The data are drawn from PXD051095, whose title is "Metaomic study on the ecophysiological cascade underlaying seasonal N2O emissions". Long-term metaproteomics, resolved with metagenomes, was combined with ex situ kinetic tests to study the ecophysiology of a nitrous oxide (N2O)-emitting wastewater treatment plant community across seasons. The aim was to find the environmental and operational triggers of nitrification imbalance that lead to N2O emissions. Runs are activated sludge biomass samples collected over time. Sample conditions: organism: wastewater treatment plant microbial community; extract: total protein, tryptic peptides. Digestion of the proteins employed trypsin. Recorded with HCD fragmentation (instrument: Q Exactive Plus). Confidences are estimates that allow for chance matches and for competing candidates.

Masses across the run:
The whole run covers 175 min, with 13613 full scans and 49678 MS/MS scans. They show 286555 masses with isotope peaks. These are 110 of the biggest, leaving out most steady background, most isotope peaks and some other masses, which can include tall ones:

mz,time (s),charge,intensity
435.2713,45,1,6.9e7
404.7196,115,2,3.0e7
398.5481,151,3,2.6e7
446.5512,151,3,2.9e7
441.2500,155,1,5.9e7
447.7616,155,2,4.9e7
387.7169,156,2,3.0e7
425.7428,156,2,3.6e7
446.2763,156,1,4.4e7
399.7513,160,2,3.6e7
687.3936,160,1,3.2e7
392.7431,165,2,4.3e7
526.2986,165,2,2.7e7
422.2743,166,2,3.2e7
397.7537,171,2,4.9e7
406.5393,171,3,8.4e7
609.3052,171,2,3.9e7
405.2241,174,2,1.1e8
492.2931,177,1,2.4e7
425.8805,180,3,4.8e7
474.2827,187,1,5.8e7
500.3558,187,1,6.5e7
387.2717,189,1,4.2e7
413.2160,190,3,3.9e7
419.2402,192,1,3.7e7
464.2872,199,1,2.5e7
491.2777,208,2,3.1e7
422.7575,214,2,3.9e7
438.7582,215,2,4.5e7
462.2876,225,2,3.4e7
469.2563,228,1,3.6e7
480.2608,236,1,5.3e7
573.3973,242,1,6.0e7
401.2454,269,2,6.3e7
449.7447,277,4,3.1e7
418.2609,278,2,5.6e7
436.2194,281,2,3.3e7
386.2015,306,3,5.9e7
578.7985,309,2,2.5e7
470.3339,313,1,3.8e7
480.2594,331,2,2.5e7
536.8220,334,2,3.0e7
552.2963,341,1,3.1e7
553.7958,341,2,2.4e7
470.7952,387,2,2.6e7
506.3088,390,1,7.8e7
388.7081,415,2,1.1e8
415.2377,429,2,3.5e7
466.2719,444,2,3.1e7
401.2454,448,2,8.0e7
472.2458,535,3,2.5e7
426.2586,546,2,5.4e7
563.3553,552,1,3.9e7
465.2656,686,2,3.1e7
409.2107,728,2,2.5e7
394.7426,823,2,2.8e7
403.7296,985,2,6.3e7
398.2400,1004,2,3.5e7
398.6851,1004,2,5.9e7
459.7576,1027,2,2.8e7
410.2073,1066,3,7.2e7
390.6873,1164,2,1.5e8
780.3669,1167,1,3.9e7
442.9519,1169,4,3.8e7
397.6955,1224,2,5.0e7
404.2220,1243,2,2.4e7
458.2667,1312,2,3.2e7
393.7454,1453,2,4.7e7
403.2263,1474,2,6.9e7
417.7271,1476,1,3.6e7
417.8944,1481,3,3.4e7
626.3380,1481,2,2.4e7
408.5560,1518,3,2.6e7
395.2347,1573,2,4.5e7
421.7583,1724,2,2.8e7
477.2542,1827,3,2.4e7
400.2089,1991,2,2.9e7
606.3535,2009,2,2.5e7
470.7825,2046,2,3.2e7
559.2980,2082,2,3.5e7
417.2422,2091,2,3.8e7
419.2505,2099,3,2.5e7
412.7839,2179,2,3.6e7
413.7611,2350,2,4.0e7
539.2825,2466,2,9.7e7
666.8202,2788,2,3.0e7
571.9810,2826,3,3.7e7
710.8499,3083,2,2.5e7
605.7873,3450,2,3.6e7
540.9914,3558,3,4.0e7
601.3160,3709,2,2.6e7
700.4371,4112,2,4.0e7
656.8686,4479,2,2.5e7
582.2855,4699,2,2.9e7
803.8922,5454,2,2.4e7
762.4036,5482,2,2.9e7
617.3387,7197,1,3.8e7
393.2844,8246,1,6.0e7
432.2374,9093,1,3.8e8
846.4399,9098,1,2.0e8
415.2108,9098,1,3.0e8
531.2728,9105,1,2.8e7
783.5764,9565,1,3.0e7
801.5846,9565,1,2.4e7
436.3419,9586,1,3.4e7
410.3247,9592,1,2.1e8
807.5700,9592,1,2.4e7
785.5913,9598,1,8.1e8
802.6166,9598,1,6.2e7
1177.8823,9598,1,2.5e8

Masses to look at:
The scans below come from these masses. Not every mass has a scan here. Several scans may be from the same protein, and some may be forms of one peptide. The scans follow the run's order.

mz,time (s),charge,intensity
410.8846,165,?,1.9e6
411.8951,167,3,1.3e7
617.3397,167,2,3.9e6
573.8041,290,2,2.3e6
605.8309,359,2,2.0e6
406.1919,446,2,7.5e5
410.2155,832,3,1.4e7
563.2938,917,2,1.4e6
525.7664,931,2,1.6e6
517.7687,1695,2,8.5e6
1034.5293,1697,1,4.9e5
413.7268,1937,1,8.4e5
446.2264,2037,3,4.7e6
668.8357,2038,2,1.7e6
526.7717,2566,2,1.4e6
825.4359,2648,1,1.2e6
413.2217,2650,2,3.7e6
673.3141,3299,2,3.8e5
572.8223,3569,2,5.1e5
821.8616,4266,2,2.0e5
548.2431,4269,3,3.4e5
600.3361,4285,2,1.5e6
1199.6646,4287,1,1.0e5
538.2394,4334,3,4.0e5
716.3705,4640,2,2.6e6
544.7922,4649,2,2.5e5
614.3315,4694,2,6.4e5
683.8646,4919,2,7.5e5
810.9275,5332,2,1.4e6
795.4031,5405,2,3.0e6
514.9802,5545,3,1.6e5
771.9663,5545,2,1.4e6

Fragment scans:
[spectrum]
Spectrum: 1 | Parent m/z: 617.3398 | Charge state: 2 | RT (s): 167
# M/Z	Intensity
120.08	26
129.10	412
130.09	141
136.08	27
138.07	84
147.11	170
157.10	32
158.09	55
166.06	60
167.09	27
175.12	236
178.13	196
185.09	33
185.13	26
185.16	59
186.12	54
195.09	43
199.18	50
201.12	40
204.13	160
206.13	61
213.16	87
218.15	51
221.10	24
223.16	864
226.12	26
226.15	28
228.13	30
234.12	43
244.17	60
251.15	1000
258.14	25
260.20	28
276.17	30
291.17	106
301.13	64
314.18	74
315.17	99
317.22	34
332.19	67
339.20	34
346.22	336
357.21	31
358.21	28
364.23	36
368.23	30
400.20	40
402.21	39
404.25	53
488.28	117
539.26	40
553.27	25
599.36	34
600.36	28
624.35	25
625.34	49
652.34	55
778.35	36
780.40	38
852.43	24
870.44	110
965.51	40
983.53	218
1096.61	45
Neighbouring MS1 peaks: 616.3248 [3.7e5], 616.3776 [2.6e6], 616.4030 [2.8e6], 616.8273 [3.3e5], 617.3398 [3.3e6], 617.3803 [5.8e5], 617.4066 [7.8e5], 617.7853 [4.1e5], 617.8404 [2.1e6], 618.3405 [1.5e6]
Explained peaks:
y1 +K 147.11
y2 +G 204.13
y3 +Q 332.19
y5 +GV 488.28
y6 +H 625.34
y9 +GTS 870.44
y10 +L 983.53
y11 +L 1096.61
b2 +HL 251.15
b3 +L 364.23
b8^2 402.21
y1-H2O 129.10
y1-NH3 130.09
y2-H2O 186.12
y3-H2O 314.18
y3-NH3 315.17
y9-H2O 852.43
y10-H2O 965.51
b3-H2O 346.22
a2 223.16
int. GV 157.10
int. HG-CO 167.09
int. HG 195.09
int. VQ 228.13
Top hit: HLLGTSHGVQGK (99%)

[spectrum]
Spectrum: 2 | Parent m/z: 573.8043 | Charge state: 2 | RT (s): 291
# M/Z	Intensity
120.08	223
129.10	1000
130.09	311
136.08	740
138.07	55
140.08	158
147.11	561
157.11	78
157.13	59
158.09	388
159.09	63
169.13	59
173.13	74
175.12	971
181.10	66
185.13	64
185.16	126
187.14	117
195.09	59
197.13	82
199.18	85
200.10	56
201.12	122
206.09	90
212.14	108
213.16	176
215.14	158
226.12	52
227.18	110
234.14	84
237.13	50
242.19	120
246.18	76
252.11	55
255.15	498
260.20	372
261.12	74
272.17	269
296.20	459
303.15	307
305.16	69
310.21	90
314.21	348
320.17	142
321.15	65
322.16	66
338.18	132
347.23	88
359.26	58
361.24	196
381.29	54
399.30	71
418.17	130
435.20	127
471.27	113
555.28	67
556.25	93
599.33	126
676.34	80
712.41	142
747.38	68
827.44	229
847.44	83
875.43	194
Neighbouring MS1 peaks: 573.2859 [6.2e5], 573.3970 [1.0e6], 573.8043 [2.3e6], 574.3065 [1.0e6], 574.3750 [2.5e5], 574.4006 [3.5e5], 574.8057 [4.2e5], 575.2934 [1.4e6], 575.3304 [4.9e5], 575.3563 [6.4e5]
Explained peaks:
y1 +R 175.12
y2 +P 272.17
y4 +AQ 471.27
y5 +Q 599.33
y6 +I 712.41
y7 +D 827.44
b2 +YR 320.17
b3 +D 435.20
b5 +IQ 676.34
b6 +A 747.38
b7 +Q 875.43
y1-H2O 157.11
y1-NH3 158.09
y2-NH3 255.15
b2-NH3 303.15
b3-NH3 418.17
a7 847.44
immonium Y 136.08
Top hit: YRDIQAQPR (99%)

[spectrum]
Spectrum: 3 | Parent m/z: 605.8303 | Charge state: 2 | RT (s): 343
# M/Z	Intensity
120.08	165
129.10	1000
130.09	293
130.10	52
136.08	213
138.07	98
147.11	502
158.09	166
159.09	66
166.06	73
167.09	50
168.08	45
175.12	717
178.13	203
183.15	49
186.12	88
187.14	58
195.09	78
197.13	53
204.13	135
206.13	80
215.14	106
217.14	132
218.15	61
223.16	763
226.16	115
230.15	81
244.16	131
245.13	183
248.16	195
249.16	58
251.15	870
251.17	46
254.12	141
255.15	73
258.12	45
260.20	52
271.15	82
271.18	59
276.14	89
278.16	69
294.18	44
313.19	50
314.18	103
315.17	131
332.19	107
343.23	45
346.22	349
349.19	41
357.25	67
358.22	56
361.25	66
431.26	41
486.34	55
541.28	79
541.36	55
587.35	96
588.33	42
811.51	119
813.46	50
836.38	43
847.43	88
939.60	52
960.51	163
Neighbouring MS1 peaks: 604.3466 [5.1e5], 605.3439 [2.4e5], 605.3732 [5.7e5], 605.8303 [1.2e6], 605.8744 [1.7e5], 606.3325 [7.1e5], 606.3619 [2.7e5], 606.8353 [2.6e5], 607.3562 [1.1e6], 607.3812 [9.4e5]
Explained peaks:
y1 +K 147.11
y2 +G 204.13
y3 +Q 332.19
y4 +V 431.26
y9 847.43
y10 +L 960.51
b2 +HL 251.15
y1-H2O 129.10
y1-NH3 130.09
y2-H2O 186.12
y3-H2O 314.18
y3-NH3 315.17
b3-H2O 346.22
a2 223.16
Top hit: HLLGTSNGVQGK (99%)

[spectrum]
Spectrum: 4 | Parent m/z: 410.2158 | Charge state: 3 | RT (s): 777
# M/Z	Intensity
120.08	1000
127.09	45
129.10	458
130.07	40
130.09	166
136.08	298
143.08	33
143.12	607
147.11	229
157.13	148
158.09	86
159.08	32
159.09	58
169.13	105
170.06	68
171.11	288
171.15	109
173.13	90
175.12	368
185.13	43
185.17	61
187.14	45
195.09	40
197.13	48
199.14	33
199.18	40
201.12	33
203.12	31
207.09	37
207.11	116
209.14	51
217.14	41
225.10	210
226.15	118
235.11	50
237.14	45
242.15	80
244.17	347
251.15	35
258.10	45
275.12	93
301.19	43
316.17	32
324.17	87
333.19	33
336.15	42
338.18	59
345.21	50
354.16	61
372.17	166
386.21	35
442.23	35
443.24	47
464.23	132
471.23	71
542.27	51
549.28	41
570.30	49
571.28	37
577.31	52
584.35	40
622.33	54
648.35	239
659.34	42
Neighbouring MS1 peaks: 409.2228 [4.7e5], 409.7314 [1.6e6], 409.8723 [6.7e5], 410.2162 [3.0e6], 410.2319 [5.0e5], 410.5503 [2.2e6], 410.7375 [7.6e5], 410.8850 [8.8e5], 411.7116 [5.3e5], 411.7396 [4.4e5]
Explained peaks:
y1 +K 147.11
y2 +P 244.17
y3 +T 345.21
y6 +AQD 659.34
b2 +FS 235.11
b3 +H 372.17
b4 +V 471.23
b5 +V 570.30
y1-H2O 129.10
y1-NH3 130.09
y2-H2O 226.15
y4-H2O 442.23
y5-NH3 571.28
b3-H2O 354.16
a2 207.11
a4 443.24
int. SHV 324.17
immonium F 120.08
Top hit: FSHVVAQDTPK (75%)

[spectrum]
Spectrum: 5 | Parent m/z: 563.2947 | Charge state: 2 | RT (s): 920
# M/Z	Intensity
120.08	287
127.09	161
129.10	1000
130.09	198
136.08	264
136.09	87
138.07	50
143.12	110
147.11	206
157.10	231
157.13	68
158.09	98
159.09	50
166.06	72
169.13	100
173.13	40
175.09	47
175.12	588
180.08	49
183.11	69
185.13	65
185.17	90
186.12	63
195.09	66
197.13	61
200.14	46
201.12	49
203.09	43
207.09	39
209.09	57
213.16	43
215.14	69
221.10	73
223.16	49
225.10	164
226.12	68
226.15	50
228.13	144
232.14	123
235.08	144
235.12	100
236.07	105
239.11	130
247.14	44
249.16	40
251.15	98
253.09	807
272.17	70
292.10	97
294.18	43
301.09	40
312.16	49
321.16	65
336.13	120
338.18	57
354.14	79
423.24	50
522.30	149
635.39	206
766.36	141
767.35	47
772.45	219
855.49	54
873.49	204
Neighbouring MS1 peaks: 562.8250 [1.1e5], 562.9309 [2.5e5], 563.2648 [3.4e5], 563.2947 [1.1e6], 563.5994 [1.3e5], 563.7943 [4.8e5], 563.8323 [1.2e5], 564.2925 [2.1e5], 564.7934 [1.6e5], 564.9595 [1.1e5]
Explained peaks:
y1 +R 175.12
y2 +Y 338.18
y4 +AL 522.30
y5 +L 635.39
y6 +H 772.45
y7 +T 873.49
b2 +DH 253.09
b3 +T 354.14
y1-NH3 158.09
y2-NH3 321.16
y7-H2O 855.49
b2-H2O 235.08
b3-H2O 336.13
a2 225.10
int. THLA 423.24
immonium Y 136.08
Top hit: DHTHLALYR (99%)

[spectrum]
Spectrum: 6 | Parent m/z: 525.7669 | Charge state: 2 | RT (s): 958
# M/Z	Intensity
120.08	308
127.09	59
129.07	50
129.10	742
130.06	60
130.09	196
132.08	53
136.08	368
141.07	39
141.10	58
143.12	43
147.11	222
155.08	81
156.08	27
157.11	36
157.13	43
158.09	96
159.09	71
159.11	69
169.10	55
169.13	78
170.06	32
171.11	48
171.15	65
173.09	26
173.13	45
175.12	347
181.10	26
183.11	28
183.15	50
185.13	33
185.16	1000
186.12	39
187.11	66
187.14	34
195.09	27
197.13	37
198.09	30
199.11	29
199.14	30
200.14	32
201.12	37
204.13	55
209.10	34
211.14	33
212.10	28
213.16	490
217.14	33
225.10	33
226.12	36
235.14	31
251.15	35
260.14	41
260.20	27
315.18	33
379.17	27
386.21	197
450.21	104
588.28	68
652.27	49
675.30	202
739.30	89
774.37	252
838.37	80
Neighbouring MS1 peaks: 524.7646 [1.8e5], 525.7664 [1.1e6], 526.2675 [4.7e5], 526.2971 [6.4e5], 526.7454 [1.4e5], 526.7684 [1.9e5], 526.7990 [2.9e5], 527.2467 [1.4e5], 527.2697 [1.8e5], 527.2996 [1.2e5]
Explained peaks:
y1 +R 175.12
y3 +GM[Oxidation] 379.17
y4 +A 450.21
y6 +SD 652.27
y7 +S 739.30
y8 +V 838.37
b2 +LV 213.16
y1-H2O 157.11
y1-NH3 158.09
y3-CH4SO 315.18
y4-CH4SO 386.21
y6-CH4SO 588.28
y7-CH4SO 675.30
y8-CH4SO 774.37
a2 185.16
Top hit: LVVSSDAGM[Oxidation]R (99%)

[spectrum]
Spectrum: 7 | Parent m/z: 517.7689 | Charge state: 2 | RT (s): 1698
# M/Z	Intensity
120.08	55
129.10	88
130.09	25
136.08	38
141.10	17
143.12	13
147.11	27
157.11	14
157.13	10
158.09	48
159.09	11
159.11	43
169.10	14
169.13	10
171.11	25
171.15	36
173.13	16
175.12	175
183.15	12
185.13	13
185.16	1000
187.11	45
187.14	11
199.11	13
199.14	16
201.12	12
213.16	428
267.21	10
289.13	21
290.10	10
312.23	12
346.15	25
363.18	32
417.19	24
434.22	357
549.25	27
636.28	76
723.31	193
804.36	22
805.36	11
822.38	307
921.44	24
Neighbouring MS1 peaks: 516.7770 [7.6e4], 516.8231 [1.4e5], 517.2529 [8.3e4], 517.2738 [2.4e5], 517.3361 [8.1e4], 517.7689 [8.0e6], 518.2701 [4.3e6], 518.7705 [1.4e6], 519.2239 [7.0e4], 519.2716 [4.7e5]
Compared with scan 6, the neutral mass is about 16.00 Da lighter. Recurring here: that scan's b2 and y1. Shifted by that mass: that scan's y3 to 363.18, y4 to 434.22, y6 to 636.28, y7 to 723.31, y8 to 822.38.
Explained peaks:
y1 +R 175.12
y3 +GM 363.18
y4 +A 434.22
y5 +D 549.25
y6 +S 636.28
y7 +S 723.31
y8 +V 822.38
y9 +V 921.44
b2 +LV 213.16
b3 +V 312.23
y1-H2O 157.11
y1-NH3 158.09
y2-NH3 289.13
y3-NH3 346.15
y4-NH3 417.19
y8-H2O 804.36
y8-NH3 805.36
a2 185.16
int. VS-CO 159.11
int. VS-H2O 169.10
int. VV-CO 171.15
int. VS 187.11
int. VV 199.14
int. SSD 290.10
Top hit: LVVSSDAGMR (99%)

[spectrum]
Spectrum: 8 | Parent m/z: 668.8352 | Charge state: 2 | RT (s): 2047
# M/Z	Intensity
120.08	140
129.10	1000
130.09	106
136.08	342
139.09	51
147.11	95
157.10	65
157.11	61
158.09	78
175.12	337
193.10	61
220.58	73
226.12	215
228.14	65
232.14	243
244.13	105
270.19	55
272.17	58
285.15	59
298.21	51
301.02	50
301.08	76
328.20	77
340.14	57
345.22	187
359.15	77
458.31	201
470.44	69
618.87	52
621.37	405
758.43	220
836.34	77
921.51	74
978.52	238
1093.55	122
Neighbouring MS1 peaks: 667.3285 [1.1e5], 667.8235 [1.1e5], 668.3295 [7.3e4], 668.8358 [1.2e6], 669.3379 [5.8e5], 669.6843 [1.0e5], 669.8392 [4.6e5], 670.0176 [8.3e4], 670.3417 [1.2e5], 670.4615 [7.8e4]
Explained peaks:
y1 +R 175.12
y2 +G 232.14
y3 +L 345.22
y4 +I 458.31
y5 +Y 621.37
y6 +H 758.43
y8 +GY 978.52
y9 +D 1093.55
b2 +DK 244.13
b3 +D 359.15
y1-H2O 157.11
y1-NH3 158.09
y3-NH3 328.20
b2-H2O 226.12
immonium Y 136.08
Top hit: DKDGYHYILGR (98%)

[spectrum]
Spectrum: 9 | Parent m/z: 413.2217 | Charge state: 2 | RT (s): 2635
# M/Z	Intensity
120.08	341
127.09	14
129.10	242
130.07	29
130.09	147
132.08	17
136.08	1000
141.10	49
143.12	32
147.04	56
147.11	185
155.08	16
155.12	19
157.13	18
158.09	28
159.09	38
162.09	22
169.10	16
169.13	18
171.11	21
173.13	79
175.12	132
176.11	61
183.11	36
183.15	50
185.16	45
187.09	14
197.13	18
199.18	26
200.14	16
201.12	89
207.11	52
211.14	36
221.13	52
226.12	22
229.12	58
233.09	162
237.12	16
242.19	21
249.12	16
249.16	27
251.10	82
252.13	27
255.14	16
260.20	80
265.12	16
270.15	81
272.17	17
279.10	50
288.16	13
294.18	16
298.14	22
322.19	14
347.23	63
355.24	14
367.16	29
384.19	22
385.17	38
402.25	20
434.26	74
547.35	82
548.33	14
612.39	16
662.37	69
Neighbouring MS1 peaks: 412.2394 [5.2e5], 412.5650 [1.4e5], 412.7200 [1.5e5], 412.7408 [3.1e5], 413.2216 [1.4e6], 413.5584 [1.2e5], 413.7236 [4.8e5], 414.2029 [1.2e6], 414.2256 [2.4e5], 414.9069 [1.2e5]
Explained peaks:
y1 +K 147.11
y2 +L 260.20
y3 +S 347.23
y4 +S 434.26
y5 +L 547.35
y6 +D 662.37
b2 +YD 279.10
y1-H2O 129.10
y1-NH3 130.09
y2-H2O 242.19
a2 251.10
int. LS-CO 173.13
int. LS-H2O 183.11
int. LS 201.12
int. DL 229.12
int. LSS-H2O 270.15
int. LSS 288.16
immonium Y 136.08
Top hit: YDLSSLK (99%)

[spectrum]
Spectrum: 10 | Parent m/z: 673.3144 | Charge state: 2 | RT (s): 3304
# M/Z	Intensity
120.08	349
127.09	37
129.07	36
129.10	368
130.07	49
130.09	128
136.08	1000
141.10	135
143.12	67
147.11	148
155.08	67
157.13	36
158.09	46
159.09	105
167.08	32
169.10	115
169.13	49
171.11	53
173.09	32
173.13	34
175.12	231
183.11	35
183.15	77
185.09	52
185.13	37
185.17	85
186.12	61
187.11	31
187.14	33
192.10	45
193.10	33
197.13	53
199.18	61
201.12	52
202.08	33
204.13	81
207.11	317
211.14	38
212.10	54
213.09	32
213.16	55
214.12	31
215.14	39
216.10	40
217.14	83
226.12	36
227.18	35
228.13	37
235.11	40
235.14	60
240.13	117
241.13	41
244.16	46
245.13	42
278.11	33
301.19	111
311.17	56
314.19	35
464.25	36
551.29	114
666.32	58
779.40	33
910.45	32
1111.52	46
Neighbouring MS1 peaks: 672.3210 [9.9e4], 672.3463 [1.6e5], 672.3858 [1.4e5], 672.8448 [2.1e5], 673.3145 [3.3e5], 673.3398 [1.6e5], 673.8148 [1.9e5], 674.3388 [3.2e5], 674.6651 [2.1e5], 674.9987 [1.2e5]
Explained peaks:
y1 +R 175.12
y4 +YNV 551.29
y5 +D 666.32
y6 +I 779.40
y7 +M 910.45
y10 +GGS 1111.52
b2 +AY 235.11
y1-NH3 158.09
a2 207.11
int. GGS 202.08
int. YGG 278.11
immonium Y 136.08
Top hit: AYGGSMIDYNVR (99%)

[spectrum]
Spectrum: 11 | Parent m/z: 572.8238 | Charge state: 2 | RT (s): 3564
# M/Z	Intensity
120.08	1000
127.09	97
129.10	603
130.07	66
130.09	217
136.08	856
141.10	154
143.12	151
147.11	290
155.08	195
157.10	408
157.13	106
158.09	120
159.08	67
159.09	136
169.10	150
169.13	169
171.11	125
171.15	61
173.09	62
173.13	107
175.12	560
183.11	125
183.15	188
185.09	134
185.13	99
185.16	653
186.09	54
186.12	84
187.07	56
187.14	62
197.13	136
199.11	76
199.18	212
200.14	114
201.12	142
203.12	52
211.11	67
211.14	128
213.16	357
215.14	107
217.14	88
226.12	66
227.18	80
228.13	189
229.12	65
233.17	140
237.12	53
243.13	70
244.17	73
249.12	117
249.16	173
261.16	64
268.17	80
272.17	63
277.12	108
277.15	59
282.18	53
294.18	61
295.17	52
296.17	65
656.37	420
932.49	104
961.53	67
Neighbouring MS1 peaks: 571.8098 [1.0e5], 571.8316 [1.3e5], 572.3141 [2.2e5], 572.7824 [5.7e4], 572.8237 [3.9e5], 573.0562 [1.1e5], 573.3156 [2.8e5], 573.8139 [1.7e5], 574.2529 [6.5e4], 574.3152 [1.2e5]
Explained peaks:
y1 +R 175.12
y6 656.37
y8 +FE 932.49
b2 +VL 213.16
y1-NH3 158.09
a2 185.16
immonium F 120.08
Top hit: VLFEPGEVVR (30%)

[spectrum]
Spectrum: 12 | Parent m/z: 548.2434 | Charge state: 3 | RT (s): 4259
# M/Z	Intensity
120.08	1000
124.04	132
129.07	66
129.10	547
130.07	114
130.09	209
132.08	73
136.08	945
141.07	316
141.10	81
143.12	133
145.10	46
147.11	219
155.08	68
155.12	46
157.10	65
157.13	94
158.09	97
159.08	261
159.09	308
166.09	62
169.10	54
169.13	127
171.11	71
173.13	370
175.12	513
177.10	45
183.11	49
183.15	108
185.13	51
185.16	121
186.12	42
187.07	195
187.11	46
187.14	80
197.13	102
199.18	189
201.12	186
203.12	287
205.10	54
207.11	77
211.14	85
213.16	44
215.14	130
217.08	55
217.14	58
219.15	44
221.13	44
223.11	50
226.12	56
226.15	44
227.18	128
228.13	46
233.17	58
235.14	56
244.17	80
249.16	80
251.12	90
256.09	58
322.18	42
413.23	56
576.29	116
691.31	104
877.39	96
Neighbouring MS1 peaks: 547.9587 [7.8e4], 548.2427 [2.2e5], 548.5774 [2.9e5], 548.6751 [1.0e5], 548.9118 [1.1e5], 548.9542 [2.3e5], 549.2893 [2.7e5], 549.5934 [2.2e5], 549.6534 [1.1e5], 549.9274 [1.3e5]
Explained peaks:
y1 +R 175.12
y3 +TH 413.23
y3^2 207.11
y4 +Y 576.29
y5 +D 691.31
y6 +W 877.39
b2 +GE 187.07
y1-NH3 158.09
b3-H2O 256.09
a2 159.08
immonium Y 136.08
immonium W 159.09
Top hit: GESLTDYWDYTHR (99%)

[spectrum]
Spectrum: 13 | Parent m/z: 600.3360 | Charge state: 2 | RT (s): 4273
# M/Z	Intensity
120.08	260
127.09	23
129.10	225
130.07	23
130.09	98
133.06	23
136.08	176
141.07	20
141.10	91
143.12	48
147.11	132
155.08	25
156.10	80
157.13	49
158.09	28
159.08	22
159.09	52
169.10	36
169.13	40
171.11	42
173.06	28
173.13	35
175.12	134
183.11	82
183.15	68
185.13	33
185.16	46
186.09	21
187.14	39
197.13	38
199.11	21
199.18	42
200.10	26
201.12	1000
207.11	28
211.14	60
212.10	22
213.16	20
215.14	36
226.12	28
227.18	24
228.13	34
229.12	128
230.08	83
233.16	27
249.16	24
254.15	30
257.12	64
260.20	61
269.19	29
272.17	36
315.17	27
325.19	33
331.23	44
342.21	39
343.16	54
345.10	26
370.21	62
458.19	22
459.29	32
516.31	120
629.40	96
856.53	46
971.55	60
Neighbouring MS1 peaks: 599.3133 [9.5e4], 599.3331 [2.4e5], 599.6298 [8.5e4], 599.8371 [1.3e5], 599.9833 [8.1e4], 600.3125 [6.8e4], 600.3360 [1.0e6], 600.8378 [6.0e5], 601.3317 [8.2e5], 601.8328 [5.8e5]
Explained peaks:
y1 +K 147.11
y2 +L 260.20
y3 +A 331.23
y5 +GA 459.29
y6 +G 516.31
y7 +I 629.40
y10 +GGL 856.53
y11 +D 971.55
b2 +DI 229.12
b5 +DGG 458.19
y1-H2O 129.10
y1-NH3 130.09
a2 201.12
int. GL-CO 143.12
int. AL-CO 157.13
int. GL 171.11
int. DG 173.06
int. AL 185.13
int. GGA 186.09
int. LI-CO 199.18
int. GAA 200.10
int. LI 227.18
int. GGL 228.13
int. DGG 230.08
int. GGAA 257.12
int. IDGG 343.16
Top hit: DIDGGLIGGAALK (99%)

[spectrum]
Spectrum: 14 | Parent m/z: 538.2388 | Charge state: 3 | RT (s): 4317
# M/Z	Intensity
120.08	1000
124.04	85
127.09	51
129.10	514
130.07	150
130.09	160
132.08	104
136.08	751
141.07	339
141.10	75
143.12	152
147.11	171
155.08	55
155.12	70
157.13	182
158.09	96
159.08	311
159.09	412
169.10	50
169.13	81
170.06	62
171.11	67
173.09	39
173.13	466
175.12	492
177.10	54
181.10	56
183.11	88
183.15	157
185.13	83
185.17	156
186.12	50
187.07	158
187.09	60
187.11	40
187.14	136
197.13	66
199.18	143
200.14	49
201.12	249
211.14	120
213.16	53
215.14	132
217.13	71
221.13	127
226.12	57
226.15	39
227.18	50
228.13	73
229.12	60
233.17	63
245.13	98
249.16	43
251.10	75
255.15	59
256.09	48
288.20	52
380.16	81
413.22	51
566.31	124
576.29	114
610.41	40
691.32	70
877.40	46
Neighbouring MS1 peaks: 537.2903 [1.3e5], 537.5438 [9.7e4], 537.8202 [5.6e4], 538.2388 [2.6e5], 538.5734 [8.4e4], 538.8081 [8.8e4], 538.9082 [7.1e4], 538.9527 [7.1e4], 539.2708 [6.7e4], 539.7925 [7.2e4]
Explained peaks:
y1 +R 175.12
y3 +TH 413.22
y4 +Y 576.29
y5 +D 691.32
y6 +W 877.40
b2 +GE 187.07
y1-NH3 158.09
b3-H2O 256.09
a2 159.08
immonium Y 136.08
immonium W 159.09
Top hit: GESLADYWDYTHR (99%)

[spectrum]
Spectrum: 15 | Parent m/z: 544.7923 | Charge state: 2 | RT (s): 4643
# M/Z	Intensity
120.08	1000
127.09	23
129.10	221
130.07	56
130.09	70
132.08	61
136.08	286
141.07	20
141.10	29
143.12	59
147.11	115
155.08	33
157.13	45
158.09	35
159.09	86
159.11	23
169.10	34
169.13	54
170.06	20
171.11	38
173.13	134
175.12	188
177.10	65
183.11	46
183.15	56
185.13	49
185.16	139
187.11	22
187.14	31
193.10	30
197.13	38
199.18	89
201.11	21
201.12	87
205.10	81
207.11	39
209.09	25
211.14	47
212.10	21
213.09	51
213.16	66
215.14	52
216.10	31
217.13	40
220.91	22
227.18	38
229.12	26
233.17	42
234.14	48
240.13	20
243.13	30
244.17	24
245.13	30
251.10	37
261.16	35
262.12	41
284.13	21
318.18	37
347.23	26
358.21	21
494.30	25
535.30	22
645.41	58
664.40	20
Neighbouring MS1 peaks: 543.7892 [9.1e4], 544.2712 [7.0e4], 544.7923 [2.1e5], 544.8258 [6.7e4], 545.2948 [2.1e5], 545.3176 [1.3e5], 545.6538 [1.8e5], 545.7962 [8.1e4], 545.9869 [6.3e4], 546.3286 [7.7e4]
Explained peaks:
y1 +K 147.11
y2 +S 234.14
y3 +L 347.23
y4 +F 494.30
y6 +GL 664.40
b2 +FG 205.10
b3 +G 262.12
y1-H2O 129.10
y1-NH3 130.09
a2 177.10
int. GL-CO 143.12
int. GL 171.11
int. LS-CO 173.13
int. LS-H2O 183.11
int. LS 201.12
int. LF-CO 233.17
int. LF 261.16
int. GLF 318.18
immonium F 120.08
immonium Y 136.08
Top hit: FGGYGLFLSK (90%)

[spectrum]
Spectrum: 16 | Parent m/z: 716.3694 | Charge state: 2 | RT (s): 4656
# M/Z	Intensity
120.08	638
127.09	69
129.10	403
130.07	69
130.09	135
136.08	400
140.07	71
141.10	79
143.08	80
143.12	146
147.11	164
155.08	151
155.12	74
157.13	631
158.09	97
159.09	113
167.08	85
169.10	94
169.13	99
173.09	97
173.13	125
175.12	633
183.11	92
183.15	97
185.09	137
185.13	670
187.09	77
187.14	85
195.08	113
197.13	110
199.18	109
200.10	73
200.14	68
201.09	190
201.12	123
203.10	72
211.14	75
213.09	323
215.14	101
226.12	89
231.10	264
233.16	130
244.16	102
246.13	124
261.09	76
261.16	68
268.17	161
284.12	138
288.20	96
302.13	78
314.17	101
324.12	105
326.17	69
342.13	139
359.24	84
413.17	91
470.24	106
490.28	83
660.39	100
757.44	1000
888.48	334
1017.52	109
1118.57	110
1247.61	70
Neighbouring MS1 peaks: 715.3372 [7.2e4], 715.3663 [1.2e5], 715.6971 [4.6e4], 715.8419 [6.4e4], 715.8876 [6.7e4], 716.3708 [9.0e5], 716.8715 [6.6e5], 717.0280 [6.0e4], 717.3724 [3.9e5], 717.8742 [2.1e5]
Explained peaks:
y1 +R 175.12
y2 +I 288.20
y3 +A 359.24
y4 +M 490.28
y6 +GL 660.39
y7 +P 757.44
y8 +M 888.48
y9 +E 1017.52
y10 +T 1118.57
y11 +E 1247.61
b2 +IA 185.13
b3 +E 314.17
y1-NH3 158.09
a2 157.13
int. PGL 268.17
int. AET-H2O 284.12
int. AET 302.13
int. PGLMA 470.24
Top hit: IAETEMPGLMAIR (50%); IAETEMPGLMALR (50%)
The I/L forms fit the peaks equally well.

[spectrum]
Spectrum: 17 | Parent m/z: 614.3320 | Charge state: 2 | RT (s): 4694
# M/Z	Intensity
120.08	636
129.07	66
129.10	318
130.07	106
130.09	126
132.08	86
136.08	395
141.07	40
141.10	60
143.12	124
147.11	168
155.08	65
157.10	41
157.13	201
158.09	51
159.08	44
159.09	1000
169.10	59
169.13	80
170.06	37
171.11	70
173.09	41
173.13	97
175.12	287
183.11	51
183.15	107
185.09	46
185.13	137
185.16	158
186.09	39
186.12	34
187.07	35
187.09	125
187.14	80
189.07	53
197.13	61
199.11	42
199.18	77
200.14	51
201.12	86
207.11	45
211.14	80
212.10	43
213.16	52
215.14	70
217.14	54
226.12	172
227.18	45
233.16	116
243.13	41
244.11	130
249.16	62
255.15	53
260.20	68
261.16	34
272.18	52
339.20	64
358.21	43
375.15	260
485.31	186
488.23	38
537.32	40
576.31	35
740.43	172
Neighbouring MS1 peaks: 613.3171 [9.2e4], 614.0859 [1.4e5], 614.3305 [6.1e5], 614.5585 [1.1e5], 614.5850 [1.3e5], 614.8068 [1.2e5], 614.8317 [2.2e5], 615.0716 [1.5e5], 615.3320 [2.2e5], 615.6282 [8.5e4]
Explained peaks:
y1 +K 147.11
y2 +L 260.20
y4 +PQ 485.31
y7 +PSA 740.43
b2 +MG 189.07
b3 +W 375.15
b4 +L 488.23
y1-H2O 129.10
y1-NH3 130.09
int. PQL 339.20
immonium W 159.09
Top hit: MGWLPSAPQLK (99%)

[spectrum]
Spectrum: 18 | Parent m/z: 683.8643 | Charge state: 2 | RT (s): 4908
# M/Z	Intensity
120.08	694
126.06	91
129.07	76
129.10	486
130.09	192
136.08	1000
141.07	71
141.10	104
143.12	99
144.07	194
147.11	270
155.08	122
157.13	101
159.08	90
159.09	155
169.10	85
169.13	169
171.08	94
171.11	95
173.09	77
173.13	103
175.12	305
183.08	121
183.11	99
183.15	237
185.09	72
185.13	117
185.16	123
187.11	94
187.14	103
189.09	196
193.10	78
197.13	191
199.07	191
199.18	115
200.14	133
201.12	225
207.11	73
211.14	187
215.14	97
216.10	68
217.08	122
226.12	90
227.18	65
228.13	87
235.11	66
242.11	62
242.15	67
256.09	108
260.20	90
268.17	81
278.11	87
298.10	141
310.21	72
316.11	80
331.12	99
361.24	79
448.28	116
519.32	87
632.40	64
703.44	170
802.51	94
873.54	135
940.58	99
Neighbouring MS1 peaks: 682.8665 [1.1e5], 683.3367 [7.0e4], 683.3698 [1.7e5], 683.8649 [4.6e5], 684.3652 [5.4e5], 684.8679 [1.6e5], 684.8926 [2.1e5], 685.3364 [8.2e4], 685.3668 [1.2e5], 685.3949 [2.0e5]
Explained peaks:
y1 +K 147.11
y2 +L 260.20
y3 +T 361.24
y4 +S 448.28
y5 +A 519.32
y6 +L 632.40
y7 +A 703.44
y8 +V 802.51
y9 +A 873.54
b2 +DT 217.08
b4 +GG 331.12
y1-H2O 129.10
y1-NH3 130.09
b2-H2O 199.07
b3-H2O 256.09
a2 189.09
int. TGG 216.10
int. AVA 242.15
int. GGY 278.11
immonium Y 136.08
Top hit: DTGGYAVALASTLK (99%)

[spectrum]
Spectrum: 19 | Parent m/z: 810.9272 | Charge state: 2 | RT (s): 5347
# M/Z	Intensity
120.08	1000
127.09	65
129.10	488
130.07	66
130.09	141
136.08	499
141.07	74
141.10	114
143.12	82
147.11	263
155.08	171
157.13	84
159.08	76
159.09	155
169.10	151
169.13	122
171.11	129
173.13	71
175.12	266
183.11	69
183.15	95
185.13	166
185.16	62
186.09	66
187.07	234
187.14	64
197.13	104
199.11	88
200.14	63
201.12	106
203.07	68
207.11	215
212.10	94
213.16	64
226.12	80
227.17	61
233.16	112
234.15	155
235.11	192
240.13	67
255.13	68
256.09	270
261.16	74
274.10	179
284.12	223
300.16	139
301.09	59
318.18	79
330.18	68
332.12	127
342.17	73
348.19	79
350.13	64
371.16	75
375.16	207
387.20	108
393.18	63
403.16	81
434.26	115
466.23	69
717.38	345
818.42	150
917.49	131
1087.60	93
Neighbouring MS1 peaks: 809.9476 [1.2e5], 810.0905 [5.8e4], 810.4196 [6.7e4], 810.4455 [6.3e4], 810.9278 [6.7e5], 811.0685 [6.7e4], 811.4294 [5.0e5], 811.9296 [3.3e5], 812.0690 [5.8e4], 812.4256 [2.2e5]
Explained peaks:
y1 +K 147.11
y2 +S 234.15
y4 +SI 434.26
y7 +PGE 717.38
y8 +T 818.42
y9 +V 917.49
y11 +GI 1087.60
b2 +AD 187.07
b3 +S 274.10
y1-H2O 129.10
y1-NH3 130.09
b3-H2O 256.09
b4-H2O 403.16
a2 159.08
int. PGE 284.12
int. FLG 318.18
int. SFL-H2O 330.18
int. DSF-H2O 332.12
int. SFL 348.19
int. DSF 350.13
int. PGES 371.16
immonium F 120.08
Top hit: ADSFLGIVTPGESISK (99%)

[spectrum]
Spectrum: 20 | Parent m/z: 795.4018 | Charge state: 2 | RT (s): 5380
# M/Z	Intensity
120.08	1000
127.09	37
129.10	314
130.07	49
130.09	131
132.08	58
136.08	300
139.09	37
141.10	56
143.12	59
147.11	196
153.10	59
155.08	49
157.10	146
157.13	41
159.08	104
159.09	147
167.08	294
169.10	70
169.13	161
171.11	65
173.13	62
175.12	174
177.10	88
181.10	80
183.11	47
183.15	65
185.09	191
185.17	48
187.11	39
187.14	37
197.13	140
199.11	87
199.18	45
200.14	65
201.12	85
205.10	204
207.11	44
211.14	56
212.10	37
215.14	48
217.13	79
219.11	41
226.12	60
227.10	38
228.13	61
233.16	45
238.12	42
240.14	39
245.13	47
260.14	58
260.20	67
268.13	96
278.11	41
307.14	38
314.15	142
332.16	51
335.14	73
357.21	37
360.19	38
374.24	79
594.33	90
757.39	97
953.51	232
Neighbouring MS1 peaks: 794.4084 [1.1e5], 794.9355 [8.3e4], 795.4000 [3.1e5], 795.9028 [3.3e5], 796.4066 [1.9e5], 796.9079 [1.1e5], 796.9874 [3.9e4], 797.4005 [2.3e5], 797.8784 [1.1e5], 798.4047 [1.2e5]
Explained peaks:
y1 +K 147.11
y2 +L 260.20
y3 +N 374.24
y5 +GY 594.33
y6 +Y 757.39
y8 +PV 953.51
b2 +FG 205.10
y1-H2O 129.10
y1-NH3 130.09
y3-NH3 357.21
a2 177.10
int. PSF-H2O 314.15
int. PSF 332.16
int. GYN 335.14
int. PVY 360.19
immonium F 120.08
immonium Y 136.08
Top hit: FGTPSFPVYGYNLK (99%)

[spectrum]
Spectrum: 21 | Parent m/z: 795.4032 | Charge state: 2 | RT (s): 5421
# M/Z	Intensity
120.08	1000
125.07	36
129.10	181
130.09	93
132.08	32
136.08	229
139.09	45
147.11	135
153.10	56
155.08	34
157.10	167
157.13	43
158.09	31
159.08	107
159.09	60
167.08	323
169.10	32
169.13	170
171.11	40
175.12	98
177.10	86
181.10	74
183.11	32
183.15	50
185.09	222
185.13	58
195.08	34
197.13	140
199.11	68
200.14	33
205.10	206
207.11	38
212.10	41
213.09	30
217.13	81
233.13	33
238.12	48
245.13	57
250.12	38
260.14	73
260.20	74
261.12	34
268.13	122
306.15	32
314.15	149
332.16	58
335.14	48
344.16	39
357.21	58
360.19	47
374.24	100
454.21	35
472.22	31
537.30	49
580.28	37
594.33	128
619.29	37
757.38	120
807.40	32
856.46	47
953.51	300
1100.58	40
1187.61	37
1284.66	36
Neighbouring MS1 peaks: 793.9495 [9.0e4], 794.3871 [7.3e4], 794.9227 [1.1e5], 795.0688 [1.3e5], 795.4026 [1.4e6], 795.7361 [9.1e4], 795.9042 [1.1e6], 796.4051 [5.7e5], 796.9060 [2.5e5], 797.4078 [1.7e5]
The same precursor as scan 20. The peaks in common include that scan's b2, y1, y2, y3, y5, y6 and y8.
Explained peaks:
y1 +K 147.11
y2 +L 260.20
y3 +N 374.24
y4 +Y 537.30
y5 +G 594.33
y6 +Y 757.38
y7 +V 856.46
y8 +P 953.51
y9 +F 1100.58
y10 +S 1187.61
y11 +P 1284.66
b2 +FG 205.10
b3 +T 306.15
y1-H2O 129.10
y1-NH3 130.09
y3-NH3 357.21
b5-H2O 472.22
b6-H2O 619.29
a2 177.10
int. PS-CO 157.10
int. GT 159.08
int. PS-H2O 167.08
int. PV-CO 169.13
int. TP-CO 171.11
int. TP-H2O 181.10
int. PS 185.09
int. PV 197.13
int. TP 199.11
int. FP-CO 217.13
int. FP 245.13
int. PSF-H2O 314.15
int. PSF 332.16
int. GYN 335.14
int. PVY 360.19
int. PVYGY 580.28
immonium F 120.08
immonium Y 136.08
Top hit: FGTPSFPVYGYNLK (99%)

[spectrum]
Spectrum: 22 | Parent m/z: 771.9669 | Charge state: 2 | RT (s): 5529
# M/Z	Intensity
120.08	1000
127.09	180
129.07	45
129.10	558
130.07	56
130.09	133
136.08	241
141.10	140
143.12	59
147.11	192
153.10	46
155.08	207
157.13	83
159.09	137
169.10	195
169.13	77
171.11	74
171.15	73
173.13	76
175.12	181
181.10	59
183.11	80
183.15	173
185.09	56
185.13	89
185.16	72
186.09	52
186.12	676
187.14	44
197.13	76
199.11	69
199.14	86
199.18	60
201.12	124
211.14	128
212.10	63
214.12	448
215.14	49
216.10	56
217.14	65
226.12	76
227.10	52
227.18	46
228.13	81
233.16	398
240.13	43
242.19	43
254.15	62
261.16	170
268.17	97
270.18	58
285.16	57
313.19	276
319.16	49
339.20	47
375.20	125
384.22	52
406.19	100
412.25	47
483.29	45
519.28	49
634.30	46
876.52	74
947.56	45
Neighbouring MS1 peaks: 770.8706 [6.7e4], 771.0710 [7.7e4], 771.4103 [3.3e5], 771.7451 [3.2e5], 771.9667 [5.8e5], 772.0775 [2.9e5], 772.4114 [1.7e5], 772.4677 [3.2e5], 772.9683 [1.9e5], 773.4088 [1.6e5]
Explained peaks:
y1 +K 147.11
y8 876.52
y9 +A 947.56
b2 +NV 214.12
b3 +V 313.19
b4 +V 412.25
b5 +A 483.29
y1-H2O 129.10
y1-NH3 130.09
y2-NH3 201.12
a2 186.12
int. VVA 270.18
immonium Y 136.08
Top hit: NVVVAIAPTYLALAK (99%)

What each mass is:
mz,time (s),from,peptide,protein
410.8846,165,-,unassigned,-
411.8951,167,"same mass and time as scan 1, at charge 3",HLLGTSHGVQGK,a variant or close relative of nitrate reductase (quinone) (A0A5S4EMW6)
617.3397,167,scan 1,HLLGTSHGVQGK,a variant or close relative of nitrate reductase (quinone) (A0A5S4EMW6)
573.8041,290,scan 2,YRDIQAQPR,a variant or close relative of nitrate reductase (quinone) (A0A5S4EMW6)
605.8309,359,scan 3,HLLGTSNGVQGK,nitrate reductase (quinone) (A0A5S4EMW6)
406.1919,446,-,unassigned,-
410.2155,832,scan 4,FSHVVAQDTPK (uncertain),-
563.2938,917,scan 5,DHTHLALYR,nitrate reductase (quinone) (A0A5S4EMW6)
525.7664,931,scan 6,LVVSSDAGM[Oxidation]R,acs
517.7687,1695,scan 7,LVVSSDAGMR,acs
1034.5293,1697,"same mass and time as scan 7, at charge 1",LVVSSDAGMR,acs
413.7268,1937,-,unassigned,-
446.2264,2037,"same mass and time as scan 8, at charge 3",DKDGYHYILGR,acs
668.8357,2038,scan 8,DKDGYHYILGR,acs
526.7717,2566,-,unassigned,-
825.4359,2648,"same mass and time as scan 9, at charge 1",YDLSSLK,acs
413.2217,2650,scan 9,YDLSSLK,acs
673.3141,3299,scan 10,AYGGSMIDYNVR,a variant or close relative of nitrate reductase (quinone) (A0A5S4EMW6)
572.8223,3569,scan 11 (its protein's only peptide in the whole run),VLFEPGEVVR (only a guess),"nusG, if the peptide is right (rests on one peptide)"
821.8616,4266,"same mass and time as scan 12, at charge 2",GESLTDYWDYTHR,a variant or close relative of ahcY
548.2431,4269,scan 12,GESLTDYWDYTHR,a variant or close relative of ahcY
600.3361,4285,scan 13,DIDGGLIGGAALK,tpiA
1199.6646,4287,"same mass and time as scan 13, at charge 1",DIDGGLIGGAALK,tpiA
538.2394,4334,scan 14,GESLADYWDYTHR,ahcY
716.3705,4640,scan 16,IAETEMPGLMAIR (I or L uncertain),ahcY
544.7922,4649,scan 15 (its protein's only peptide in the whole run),FGGYGLFLSK,Arylsulfatase (A0ABX1TQV8) (rests on one peptide)
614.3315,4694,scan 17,MGWLPSAPQLK,a variant or close relative of nitrate reductase (quinone) (A0A5S4EMW6)
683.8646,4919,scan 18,DTGGYAVALASTLK,acs
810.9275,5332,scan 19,ADSFLGIVTPGESISK,a variant or close relative of tpiA
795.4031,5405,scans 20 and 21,FGTPSFPVYGYNLK,acs
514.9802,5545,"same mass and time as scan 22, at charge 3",NVVVAIAPTYLALAK,tpiA
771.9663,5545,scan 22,NVVVAIAPTYLALAK,tpiA

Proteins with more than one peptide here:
- Scans 1, 2, 3, 5, 10 and 17: 6 peptides of nitrate reductase (quinone) (ACCUM_4068, A0A5S4EMW6, Candidatus Accumulibacter) or of its close relatives.
- Scans 6, 7, 8, 9, 18, 20 and 21: 5 peptides of Acetyl-coenzyme A synthetase (acs, A0A080M3L4, Candidatus Accumulibacter). These scans cover residues 95-104, 191-204, 289-295, 347-360 and 421-431 of its 568 residues.
- Scans 12, 14 and 16: 3 peptides of Adenosylhomocysteinase (ahcY, A0A6A7RQ11, Candidatus Accumulibacter) or of its close relatives.
- Scans 13, 19 and 22: 3 peptides of Triosephosphate isomerase (tpiA, A0A6A7RSH1, Candidatus Accumulibacter) or of its close relatives.